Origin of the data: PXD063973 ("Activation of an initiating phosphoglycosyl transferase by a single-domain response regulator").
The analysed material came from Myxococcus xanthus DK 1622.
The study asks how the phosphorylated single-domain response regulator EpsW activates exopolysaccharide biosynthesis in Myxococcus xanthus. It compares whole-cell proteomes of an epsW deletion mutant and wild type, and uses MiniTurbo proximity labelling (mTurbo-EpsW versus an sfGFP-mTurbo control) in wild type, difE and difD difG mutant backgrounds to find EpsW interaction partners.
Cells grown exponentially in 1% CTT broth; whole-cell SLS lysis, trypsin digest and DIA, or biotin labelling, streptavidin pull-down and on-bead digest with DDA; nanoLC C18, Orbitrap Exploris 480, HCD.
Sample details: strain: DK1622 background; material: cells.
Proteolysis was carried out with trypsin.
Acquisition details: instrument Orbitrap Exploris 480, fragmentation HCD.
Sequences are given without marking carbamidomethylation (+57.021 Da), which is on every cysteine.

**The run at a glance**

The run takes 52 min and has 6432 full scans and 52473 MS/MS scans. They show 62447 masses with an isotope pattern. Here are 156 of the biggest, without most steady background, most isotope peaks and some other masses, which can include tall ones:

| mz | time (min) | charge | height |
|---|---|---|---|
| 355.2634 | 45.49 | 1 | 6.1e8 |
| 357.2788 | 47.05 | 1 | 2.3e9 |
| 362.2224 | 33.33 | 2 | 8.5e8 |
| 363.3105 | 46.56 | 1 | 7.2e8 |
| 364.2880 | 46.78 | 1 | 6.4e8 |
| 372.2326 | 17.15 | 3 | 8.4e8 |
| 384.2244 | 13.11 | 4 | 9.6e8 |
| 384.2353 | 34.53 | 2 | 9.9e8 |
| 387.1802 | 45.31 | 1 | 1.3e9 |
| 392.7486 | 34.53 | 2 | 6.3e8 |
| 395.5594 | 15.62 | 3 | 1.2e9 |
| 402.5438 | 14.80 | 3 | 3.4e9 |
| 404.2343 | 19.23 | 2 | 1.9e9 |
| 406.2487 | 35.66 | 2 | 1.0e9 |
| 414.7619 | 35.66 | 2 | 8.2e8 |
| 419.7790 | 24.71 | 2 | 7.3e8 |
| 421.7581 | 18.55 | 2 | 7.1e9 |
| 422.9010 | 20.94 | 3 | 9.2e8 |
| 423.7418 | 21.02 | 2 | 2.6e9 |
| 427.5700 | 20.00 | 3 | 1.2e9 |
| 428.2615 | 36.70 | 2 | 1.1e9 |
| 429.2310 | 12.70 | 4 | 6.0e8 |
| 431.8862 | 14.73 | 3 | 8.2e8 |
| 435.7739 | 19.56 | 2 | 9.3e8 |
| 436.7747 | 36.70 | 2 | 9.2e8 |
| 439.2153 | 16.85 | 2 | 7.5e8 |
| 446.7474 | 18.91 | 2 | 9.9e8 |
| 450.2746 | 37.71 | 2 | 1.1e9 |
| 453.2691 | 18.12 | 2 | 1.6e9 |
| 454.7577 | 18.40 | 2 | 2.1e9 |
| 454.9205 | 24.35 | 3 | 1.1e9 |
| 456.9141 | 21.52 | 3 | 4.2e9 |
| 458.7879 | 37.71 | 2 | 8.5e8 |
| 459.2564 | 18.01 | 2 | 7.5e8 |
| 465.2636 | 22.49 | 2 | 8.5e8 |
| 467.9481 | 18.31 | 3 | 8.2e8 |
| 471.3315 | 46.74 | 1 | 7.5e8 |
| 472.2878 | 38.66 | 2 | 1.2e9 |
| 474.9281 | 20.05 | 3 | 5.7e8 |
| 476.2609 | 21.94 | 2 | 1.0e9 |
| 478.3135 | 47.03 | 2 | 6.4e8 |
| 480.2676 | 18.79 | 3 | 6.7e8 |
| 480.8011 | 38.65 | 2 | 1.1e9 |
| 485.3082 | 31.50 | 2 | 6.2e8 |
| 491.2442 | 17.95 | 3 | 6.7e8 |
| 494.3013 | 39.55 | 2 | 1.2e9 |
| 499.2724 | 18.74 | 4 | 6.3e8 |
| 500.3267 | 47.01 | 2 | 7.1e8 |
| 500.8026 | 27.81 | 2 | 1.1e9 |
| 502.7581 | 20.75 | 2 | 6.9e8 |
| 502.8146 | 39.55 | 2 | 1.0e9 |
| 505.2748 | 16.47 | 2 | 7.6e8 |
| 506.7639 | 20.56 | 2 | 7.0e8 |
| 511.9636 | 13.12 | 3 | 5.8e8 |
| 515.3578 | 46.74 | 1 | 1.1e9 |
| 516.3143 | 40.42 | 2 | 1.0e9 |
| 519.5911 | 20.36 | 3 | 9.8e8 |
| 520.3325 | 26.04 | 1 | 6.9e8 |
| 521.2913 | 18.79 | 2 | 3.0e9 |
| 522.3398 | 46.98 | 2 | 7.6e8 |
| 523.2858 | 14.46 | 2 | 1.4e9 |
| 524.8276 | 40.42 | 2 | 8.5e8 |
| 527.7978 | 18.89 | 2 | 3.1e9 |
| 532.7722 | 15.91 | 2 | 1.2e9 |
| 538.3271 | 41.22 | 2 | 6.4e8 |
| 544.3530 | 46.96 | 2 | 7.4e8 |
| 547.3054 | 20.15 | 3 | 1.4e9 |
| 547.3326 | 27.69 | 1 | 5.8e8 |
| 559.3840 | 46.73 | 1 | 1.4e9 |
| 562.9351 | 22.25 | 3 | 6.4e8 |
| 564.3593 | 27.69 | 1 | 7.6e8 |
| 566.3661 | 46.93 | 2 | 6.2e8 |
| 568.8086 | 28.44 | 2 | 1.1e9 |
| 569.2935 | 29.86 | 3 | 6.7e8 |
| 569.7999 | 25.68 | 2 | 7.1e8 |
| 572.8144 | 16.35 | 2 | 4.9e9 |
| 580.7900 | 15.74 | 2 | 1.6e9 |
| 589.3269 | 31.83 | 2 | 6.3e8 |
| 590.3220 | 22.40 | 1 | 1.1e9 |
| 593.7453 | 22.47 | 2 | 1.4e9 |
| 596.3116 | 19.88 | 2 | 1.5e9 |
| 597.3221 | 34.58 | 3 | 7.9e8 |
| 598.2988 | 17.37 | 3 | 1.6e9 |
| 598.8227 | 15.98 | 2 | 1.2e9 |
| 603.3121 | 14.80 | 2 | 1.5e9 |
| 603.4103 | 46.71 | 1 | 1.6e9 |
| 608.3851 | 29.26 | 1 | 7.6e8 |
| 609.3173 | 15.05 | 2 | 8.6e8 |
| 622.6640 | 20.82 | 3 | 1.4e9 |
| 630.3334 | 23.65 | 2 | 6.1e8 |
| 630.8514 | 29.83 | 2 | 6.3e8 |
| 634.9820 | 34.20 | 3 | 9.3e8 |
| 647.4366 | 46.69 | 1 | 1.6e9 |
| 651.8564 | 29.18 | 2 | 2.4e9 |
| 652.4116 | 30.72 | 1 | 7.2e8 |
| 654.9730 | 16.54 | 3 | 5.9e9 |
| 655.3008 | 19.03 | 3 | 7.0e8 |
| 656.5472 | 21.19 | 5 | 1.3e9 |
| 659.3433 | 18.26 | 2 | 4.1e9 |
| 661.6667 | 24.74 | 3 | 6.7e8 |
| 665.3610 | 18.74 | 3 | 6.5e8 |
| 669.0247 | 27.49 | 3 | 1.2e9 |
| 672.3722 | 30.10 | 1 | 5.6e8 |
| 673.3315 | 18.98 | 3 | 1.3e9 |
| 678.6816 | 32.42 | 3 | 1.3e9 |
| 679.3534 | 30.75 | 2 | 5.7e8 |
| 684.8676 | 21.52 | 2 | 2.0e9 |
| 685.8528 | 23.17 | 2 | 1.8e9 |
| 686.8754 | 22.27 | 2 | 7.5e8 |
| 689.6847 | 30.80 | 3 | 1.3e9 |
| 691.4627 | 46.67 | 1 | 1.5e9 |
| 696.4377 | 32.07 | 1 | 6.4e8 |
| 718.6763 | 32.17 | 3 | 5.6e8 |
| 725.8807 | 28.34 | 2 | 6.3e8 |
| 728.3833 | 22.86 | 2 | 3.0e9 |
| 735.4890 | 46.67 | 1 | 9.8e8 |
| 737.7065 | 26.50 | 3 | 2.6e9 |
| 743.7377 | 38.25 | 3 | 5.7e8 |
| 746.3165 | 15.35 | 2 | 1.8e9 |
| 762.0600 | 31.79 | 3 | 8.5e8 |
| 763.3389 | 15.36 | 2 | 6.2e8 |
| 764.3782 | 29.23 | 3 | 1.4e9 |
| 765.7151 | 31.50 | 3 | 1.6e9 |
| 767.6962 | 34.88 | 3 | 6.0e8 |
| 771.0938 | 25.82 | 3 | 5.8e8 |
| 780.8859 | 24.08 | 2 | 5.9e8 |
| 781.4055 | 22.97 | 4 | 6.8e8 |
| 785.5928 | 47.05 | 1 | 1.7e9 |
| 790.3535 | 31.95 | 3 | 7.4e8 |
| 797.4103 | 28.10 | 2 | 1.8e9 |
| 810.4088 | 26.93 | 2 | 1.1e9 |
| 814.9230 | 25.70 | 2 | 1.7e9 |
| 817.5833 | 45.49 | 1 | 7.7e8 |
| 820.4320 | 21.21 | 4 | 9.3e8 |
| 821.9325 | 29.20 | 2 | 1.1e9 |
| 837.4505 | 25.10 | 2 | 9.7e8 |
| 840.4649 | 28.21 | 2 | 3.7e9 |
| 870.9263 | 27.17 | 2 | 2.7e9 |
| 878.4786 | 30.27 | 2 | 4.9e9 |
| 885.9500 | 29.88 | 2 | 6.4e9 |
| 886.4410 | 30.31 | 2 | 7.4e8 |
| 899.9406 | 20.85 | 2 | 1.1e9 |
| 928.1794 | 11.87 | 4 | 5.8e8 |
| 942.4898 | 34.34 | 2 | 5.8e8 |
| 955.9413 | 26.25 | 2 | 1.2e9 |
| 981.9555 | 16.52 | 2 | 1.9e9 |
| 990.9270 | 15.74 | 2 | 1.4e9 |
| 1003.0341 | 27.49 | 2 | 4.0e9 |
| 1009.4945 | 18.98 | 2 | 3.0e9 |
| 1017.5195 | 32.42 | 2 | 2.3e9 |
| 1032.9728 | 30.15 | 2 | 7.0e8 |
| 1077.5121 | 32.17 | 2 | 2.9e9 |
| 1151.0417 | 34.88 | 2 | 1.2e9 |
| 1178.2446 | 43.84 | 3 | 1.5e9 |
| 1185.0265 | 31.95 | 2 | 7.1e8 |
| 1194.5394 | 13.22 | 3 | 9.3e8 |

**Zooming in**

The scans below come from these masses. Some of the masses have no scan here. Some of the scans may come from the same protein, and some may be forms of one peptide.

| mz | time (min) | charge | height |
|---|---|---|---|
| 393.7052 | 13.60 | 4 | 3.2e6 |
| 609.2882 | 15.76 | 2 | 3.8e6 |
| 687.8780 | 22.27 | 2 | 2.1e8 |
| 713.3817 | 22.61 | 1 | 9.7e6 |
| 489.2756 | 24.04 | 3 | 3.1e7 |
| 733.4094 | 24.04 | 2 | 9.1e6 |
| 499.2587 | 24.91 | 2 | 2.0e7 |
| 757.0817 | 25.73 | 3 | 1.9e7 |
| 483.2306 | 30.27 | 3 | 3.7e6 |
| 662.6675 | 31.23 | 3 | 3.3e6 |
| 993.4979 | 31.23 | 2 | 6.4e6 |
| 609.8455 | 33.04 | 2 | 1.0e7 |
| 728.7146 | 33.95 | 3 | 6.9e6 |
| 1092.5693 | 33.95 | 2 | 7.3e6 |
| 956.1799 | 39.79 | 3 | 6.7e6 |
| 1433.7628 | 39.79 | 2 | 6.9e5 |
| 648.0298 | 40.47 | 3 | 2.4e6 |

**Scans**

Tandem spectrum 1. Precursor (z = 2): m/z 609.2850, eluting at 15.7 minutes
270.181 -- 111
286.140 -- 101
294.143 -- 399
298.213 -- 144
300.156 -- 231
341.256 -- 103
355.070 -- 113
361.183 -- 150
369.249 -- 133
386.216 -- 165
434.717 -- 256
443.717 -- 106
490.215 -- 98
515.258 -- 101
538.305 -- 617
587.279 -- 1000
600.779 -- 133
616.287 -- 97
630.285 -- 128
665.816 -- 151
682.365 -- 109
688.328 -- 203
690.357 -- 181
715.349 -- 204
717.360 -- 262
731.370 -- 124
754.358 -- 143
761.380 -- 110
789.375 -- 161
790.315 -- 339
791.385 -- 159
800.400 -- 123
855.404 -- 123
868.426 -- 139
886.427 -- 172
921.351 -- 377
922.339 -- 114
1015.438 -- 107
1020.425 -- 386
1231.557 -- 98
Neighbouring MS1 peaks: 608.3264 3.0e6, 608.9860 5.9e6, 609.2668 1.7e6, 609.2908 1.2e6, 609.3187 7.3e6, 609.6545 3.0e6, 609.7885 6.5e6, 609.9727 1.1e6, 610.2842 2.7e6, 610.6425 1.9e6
Annotation: 717.360 y6, 600.779 parent-NH3 2+
Peptide call: AYEHPELACK
Est. probability: 55%
Other contenders: WYHDVVGEGR [10%]

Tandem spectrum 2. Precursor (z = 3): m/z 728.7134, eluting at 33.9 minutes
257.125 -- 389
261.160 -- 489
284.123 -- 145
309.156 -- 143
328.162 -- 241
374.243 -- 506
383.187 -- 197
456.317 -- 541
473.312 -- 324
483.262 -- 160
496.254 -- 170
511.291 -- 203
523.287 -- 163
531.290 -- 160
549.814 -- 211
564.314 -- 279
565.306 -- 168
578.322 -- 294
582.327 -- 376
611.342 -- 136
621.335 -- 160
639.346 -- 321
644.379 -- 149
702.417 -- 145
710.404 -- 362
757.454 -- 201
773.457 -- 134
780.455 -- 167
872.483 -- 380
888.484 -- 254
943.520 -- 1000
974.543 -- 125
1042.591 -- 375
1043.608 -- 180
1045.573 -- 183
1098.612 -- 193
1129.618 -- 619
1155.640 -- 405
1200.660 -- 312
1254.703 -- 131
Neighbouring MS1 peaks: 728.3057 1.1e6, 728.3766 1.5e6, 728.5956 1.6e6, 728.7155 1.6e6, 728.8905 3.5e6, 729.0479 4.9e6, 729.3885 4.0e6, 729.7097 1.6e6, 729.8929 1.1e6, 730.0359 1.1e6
Annotation: 261.160 b2, 374.243 b3, 473.312 b4, 702.417 b6, 1045.573 b10, 582.327 y7-H2O, 257.125 internal GAAG, 511.291 internal PTAIAG
Peptide call: LFLVTQGSQAADGAAGPTAIAGAP
Est. probability: 90%

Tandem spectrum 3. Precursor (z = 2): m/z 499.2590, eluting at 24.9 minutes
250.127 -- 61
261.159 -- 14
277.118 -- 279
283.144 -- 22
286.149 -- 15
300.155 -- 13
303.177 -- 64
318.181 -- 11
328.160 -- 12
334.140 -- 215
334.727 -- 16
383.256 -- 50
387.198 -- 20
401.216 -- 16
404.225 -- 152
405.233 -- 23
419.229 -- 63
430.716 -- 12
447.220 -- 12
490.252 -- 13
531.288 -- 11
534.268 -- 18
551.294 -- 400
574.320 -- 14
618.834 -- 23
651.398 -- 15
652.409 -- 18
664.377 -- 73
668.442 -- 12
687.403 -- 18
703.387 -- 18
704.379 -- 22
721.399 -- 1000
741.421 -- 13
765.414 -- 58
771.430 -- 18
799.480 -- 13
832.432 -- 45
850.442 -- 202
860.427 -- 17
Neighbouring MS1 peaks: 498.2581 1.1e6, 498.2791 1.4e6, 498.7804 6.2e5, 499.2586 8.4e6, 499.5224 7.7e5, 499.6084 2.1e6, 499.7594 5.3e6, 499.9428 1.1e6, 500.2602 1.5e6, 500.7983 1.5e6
Annotation: 303.177 y3, 404.225 y4, 551.294 y5, 664.377 y6, 721.399 y7, 850.442 y8, 277.118 b2, 334.140 b3, 447.220 b4, 286.149 y3-NH3, 387.198 y4-NH3, 534.268 y5-NH3, 703.387 y7-H2O, 704.379 y7-NH3, 832.432 y8-H2O, 419.229 a4, 490.252 parent-H2O 2+, 261.159 internal LF, 300.155 internal EGL, 318.181 internal GLF
Peptide call: FEGLFTGAR
Est. probability: 99%

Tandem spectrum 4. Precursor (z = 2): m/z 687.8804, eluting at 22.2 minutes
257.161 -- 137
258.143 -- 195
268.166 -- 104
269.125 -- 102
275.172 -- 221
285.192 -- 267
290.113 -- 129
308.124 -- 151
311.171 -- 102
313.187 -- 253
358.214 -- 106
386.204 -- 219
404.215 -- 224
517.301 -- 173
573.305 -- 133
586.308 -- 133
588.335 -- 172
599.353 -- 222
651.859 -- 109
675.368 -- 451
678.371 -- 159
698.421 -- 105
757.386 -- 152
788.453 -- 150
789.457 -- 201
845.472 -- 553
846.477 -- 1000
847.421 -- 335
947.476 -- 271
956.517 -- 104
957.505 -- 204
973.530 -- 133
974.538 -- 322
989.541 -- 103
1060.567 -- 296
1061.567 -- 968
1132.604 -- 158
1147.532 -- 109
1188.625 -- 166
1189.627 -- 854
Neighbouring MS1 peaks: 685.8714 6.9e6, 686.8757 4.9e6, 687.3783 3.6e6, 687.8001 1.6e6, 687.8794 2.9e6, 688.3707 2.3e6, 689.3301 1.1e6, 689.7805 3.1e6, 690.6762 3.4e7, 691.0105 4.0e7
Annotation: 586.308 y4, 947.476 y7, 573.305 y9 2+, 789.457 b7
Peptide call: KTVVPTYPWQR
Est. probability: 90%
Likely also present: ALGASQGLSALEQK [z=2] - 275.172 y2, 313.187 b4, 404.215 y3, 517.301 y4, 588.335 y5, 675.368 y6, 788.453 y7, 845.472 y8, 973.530 y9, 1060.567 y10, 1188.625 y12

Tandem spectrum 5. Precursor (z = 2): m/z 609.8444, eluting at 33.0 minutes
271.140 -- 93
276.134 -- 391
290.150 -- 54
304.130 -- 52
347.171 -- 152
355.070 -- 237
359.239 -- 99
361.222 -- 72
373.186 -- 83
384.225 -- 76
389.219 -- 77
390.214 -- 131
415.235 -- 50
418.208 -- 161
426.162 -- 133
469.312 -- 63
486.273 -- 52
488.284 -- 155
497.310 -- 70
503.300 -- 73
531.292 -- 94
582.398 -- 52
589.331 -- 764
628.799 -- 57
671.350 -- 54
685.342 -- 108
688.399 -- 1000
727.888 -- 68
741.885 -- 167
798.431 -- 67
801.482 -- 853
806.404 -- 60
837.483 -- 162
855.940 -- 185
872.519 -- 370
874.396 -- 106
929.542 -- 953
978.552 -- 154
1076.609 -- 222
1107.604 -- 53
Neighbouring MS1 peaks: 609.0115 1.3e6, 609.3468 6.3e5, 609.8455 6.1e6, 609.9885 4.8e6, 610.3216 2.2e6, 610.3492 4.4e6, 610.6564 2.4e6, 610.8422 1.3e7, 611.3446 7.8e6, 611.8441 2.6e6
Annotation: 359.239 y3, 488.284 y4, 589.331 y5, 688.399 y6, 801.482 y7, 872.519 y8, 929.542 y9, 1076.609 y10, 290.150 b3, 347.171 b4, 418.208 b5, 531.292 b6, 390.214 a5, 503.300 a6, 276.134 internal AFG, 389.219 internal FGAL
Peptide call: AAFGALVTELAR
Est. probability: 99%

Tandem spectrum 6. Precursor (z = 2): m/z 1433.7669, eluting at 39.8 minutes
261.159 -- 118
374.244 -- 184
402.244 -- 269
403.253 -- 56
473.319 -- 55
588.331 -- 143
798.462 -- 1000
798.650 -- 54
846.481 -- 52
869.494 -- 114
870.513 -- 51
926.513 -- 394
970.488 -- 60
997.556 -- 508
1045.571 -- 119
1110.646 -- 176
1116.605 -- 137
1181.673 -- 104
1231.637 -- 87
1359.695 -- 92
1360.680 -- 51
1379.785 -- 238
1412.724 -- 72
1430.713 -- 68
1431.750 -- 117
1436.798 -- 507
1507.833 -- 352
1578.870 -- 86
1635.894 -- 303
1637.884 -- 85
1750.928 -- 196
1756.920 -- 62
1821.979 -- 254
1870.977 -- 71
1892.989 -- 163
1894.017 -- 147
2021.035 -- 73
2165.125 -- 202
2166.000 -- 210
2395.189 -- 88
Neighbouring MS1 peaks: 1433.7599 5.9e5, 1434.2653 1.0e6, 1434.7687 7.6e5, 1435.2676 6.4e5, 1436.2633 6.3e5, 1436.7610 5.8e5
Compared with scan 2, this peptide measures about 682.40 Da heavier. Recurring here: scan 2's b2, b3, b4 and b10.
Annotation: 402.244 y4, 588.331 y5, 798.462 y7, 869.494 y8, 926.513 y9, 997.556 y10, 1110.646 y11, 1181.673 y12, 1379.785 y14, 1436.798 y15, 1507.833 y16, 1578.870 y17, 1635.894 y18, 1750.928 y19, 1821.979 y20, 1892.989 y21, 2021.035 y22, 2165.125 y24, 261.159 b2, 374.244 b3, 473.319 b4, 846.481 b8, 1045.571 b10, 1116.605 b11, 1231.637 b12, 1359.695 b14, 1430.713 b15, 1756.920 b19, 1412.724 b15-H2O
Peptide call: LFLVTQGSQAADGAAGPTAIAGAPLWGLGR
Est. probability: 99%

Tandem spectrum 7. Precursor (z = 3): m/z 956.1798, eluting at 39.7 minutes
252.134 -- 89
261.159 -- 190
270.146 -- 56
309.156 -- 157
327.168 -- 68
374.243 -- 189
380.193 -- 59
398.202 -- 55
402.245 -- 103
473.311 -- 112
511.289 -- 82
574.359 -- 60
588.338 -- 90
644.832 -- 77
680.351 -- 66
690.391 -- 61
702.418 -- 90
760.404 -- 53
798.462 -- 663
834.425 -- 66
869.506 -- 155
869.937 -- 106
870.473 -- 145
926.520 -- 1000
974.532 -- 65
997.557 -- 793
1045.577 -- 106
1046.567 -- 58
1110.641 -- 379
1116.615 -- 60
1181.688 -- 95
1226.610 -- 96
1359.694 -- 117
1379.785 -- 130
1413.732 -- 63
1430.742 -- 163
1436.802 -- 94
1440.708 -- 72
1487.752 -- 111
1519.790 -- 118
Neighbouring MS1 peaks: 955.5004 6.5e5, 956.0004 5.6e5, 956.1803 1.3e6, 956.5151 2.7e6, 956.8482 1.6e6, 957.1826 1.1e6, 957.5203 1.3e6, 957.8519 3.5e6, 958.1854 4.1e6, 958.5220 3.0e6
Same neutral mass as scan 6, in a different charge state and at about the same time. Shared peaks include that scan's y7, y8, y9, y10, y11, y12, y14 and y15.
Annotation: 402.245 y4, 798.462 y7, 869.506 y8, 926.520 y9, 997.557 y10, 1110.641 y11, 1181.688 y12, 1379.785 y14, 690.391 y14 2+, 1436.802 y15, 261.159 b2, 374.243 b3, 473.311 b4, 574.359 b5, 702.418 b6, 974.532 b9, 1045.577 b10, 1116.615 b11, 1359.694 b14, 1430.742 b15, 1487.752 b16, 252.134 internal PTA-H2O, 270.146 internal PTA, 327.168 internal AGPT, 511.289 internal PTAIAG
Peptide call: LFLVTQGSQAADGAAGPTAIAGAPLWGLGR
Est. probability: 99%

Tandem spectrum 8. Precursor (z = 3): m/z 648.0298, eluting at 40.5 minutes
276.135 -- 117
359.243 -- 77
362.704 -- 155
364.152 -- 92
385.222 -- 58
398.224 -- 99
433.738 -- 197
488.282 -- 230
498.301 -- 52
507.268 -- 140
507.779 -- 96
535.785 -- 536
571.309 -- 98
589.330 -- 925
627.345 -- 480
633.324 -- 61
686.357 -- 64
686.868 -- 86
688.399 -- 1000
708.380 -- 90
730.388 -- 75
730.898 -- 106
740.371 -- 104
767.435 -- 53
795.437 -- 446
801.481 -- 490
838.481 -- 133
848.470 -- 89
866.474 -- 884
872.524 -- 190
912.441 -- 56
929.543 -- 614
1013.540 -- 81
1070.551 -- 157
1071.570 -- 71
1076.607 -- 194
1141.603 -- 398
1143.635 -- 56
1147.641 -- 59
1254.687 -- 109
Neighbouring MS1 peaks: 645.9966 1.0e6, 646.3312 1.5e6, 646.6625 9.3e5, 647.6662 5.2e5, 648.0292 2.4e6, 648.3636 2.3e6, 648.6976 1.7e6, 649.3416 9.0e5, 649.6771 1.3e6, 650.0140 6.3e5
Against scan 5, the neutral mass is about 723.39 Da heavier. Shared peaks include that scan's y3, y4, y5, y6, y7, y8, y9 and y10. Moved by the same mass: scan 5's b3 to 1013.540 (b9 here), b4 to 1070.551 (b10 here), b5 to 1141.603 (b11 here), b6 to 1254.687 (b12 here).
Annotation: 359.243 y3, 488.282 y4, 589.330 y5, 688.399 y6, 801.481 y7, 872.524 y8, 929.543 y9, 1076.607 y10, 1147.641 y11, 385.222 b3, 498.301 b4, 627.345 b5, 362.704 b6 2+, 795.437 b7, 398.224 b7 2+, 866.474 b8, 433.738 b8 2+, 1013.540 b9, 507.268 b9 2+, 1070.551 b10, 535.785 b10 2+, 1141.603 b11, 571.309 b11 2+, 1254.687 b12, 848.470 b8-H2O, 838.481 a8, 276.135 internal AFG
Peptide call: RIDIEPAAFGALVTELAR
Est. probability: 99%

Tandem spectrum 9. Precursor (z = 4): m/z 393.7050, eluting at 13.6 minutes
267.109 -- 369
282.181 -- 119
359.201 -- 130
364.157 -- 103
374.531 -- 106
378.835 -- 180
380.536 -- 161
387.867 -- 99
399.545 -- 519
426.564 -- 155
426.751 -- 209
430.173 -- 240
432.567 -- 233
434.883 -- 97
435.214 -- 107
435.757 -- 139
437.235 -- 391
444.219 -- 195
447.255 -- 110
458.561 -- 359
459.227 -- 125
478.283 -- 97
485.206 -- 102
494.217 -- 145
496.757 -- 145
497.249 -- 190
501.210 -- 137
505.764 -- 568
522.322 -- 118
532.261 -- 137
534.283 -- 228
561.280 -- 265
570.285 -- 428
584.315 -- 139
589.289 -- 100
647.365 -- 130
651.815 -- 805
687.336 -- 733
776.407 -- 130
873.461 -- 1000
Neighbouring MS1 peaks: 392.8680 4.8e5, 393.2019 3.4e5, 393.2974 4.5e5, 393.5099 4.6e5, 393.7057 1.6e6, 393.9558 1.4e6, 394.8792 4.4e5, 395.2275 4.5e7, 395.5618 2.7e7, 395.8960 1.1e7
Annotation: 534.283 y4, 647.365 y5, 776.407 y6, 873.461 y7, 437.235 y7 2+, 505.764 y8 2+, 570.285 y9 2+, 651.815 y10 2+, 434.883 y10 3+, 687.336 y11 2+, 458.561 y11 3+, 496.757 y8-H2O 2+, 497.249 y8-NH3 2+, 561.280 y9-H2O 2+, 267.109 internal EH, 430.173 internal YEH, 501.210 internal AYEH, 435.214 y10 3+ 13C
Peptide call: VVAYEHPELACKR
Est. probability: 99%

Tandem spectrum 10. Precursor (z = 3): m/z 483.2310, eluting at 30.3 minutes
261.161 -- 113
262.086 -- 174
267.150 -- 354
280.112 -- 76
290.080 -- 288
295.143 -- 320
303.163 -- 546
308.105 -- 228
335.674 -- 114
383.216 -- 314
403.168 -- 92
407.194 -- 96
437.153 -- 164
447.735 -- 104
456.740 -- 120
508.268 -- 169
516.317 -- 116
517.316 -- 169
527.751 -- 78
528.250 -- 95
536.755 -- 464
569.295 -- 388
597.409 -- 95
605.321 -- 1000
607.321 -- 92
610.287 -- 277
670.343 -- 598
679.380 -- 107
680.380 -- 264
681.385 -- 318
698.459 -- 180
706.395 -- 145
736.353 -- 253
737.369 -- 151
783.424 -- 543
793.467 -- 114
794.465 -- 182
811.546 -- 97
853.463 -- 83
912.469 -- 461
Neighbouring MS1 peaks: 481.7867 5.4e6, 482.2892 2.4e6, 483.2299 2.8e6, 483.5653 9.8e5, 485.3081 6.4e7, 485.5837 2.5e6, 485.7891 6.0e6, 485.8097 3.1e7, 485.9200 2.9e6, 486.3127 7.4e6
Annotation: 383.216 y3, 569.295 y4, 670.343 y5, 335.674 y5 2+, 783.424 y6, 912.469 y7, 456.740 y7 2+, 536.755 y8 2+, 610.287 y9 2+, 407.194 y9 3+, 447.735 y7-H2O 2+, 527.751 y8-H2O 2+, 403.168 internal CEL, 437.153 internal FCE, 528.250 y8-H2O 2+ 13C
Peptide call: DLFCELTWHAR
Est. probability: 99%

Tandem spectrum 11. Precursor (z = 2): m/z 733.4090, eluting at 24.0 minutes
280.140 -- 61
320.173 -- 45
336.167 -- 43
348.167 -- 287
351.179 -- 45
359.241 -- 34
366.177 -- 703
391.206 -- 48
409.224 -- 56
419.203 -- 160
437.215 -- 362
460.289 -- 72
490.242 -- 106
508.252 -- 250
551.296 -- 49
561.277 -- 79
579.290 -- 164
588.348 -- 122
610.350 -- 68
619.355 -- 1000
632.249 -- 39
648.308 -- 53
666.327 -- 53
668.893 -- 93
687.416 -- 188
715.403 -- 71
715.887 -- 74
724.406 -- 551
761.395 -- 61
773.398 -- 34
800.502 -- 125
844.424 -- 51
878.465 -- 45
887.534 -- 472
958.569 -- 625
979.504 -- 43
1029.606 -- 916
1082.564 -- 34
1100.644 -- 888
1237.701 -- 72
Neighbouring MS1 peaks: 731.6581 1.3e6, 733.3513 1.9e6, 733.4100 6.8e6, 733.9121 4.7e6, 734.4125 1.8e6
Annotation: 359.241 y3, 460.289 y4, 588.348 y5, 687.416 y6, 800.502 y7, 887.534 y8, 958.569 y9, 1029.606 y10, 1100.644 y11, 1237.701 y12, 619.355 y12 2+, 668.893 y13 2+, 366.177 b3, 437.215 b4, 508.252 b5, 579.290 b6, 666.327 b7, 610.350 y12-H2O 2+, 348.167 b3-H2O, 419.203 b4-H2O, 490.242 b5-H2O, 561.277 b6-H2O, 648.308 b7-H2O, 761.395 b8-H2O, 551.296 a6, 724.406 parent-H2O 2+, 280.140 internal HAA, 351.179 internal HAAA
Peptide call: EVHAAASLVQTLAR
Est. probability: 99%

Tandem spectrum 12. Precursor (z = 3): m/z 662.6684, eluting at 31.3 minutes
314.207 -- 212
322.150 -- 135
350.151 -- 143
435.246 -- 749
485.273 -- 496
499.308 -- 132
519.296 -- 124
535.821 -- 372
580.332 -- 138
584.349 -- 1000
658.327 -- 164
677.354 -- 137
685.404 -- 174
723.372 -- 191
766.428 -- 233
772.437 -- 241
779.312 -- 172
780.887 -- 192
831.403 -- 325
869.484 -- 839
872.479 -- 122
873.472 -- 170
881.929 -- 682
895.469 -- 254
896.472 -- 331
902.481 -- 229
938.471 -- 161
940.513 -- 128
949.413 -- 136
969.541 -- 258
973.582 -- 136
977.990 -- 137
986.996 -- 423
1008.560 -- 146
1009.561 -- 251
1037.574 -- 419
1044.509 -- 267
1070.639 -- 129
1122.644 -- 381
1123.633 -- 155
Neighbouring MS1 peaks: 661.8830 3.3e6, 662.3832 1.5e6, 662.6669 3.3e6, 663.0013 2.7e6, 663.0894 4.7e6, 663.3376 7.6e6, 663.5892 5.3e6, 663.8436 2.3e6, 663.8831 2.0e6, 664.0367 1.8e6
Annotation: 499.308 y4, 685.404 y6, 772.437 y7, 869.484 y8, 435.246 y8 2+, 940.513 y9, 1037.574 y10, 519.296 y10 2+, 350.151 b2, 779.312 b6, 949.413 b8, 322.150 a2
Peptide call: YWWDGAVAPAPSSVQPVR
Est. probability: 90%

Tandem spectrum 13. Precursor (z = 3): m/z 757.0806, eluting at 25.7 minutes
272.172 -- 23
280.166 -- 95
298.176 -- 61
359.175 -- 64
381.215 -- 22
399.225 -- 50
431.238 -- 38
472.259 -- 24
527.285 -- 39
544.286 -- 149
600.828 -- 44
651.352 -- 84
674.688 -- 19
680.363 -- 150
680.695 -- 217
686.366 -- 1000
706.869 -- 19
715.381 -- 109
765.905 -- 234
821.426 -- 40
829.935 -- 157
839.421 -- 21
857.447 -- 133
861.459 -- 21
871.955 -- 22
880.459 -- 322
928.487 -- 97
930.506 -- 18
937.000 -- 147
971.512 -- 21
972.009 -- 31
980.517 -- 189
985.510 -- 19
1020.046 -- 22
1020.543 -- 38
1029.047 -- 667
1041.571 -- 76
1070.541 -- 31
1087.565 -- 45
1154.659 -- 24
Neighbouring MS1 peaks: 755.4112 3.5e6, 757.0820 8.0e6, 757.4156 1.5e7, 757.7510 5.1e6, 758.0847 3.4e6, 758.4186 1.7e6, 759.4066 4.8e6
Annotation: 272.172 y2, 431.238 y8 2+, 1087.565 y10, 544.286 y10 2+, 600.828 y11 2+, 651.352 y12 2+, 715.381 y13 2+, 765.905 y14 2+, 829.935 y15 2+, 880.459 y16 2+, 937.000 y17 2+, 980.517 y18 2+, 1029.047 y19 2+, 686.366 y19 3+, 1070.541 y10-NH3, 706.869 y13-NH3 2+, 821.426 y15-NH3 2+, 928.487 y17-NH3 2+, 971.512 y18-H2O 2+, 972.009 y18-NH3 2+, 1020.046 y19-H2O 2+, 280.166 internal PSL-H2O, 298.176 internal PSL, 399.225 internal PSLT, 527.285 internal PSLTQ, 1020.543 y19-H2O 2+ 13C
Peptide call: LVPSLTQTQTIPEGTGAFRPR
Est. probability: 99%
Likely also present: VVCIIAPENAASIR [z=2] - 359.175 b3, 472.259 b4, 857.447 y8, 1041.571 y10, 1154.659 y11

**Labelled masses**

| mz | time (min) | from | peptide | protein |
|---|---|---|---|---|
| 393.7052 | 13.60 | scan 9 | VVAYEHPELACKR | Polyketide synthase type I (Q1D4E8) |
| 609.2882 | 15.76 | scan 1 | AYEHPELACK (uncertain) | Polyketide synthase type I (Q1D4E8), if the peptide is right |
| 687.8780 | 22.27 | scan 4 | KTVVPTYPWQR | Polyketide synthase type I (Q1D4E8) |
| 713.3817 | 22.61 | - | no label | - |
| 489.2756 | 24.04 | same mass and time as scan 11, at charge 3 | EVHAAASLVQTLAR | Polyketide synthase type I (Q1D4E8) |
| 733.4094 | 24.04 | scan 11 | EVHAAASLVQTLAR | Polyketide synthase type I (Q1D4E8) |
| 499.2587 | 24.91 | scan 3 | FEGLFTGAR | Polyketide synthase type I (Q1D4E8) |
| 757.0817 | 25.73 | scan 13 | LVPSLTQTQTIPEGTGAFRPR | Polyketide synthase type I (Q1D4E8) |
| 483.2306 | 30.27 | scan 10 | DLFCELTWHAR | Polyketide synthase type I (Q1D4E8) |
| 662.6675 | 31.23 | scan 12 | YWWDGAVAPAPSSVQPVR | Polyketide synthase type I (Q1D4E8) |
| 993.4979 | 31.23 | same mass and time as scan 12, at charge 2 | YWWDGAVAPAPSSVQPVR | Polyketide synthase type I (Q1D4E8) |
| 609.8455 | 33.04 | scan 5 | AAFGALVTELAR | Polyketide synthase type I (Q1D4E8) |
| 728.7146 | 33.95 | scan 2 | LFLVTQGSQAADGAAGPTAIAGAP | Polyketide synthase type I (Q1D4E8) |
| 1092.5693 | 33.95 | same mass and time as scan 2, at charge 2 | LFLVTQGSQAADGAAGPTAIAGAP | Polyketide synthase type I (Q1D4E8) |
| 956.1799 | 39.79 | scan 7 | LFLVTQGSQAADGAAGPTAIAGAPLWGLGR | Polyketide synthase type I (Q1D4E8) |
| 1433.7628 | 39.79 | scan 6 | LFLVTQGSQAADGAAGPTAIAGAPLWGLGR | Polyketide synthase type I (Q1D4E8) |
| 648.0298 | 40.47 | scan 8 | RIDIEPAAFGALVTELAR | Polyketide synthase type I (Q1D4E8) |

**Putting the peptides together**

- Scans 2, 3, 4, 5, 6, 7, 8, 9, 10, 11, 12 and 13: 11 peptides of Polyketide synthase type I (MXAN_4300, Q1D4E8). These scans cover residues 788-807, 810-827, 833-843, 928-941, 950-1009 and 1028-1048 of its 1422 residues. Scan 1 may belong here too.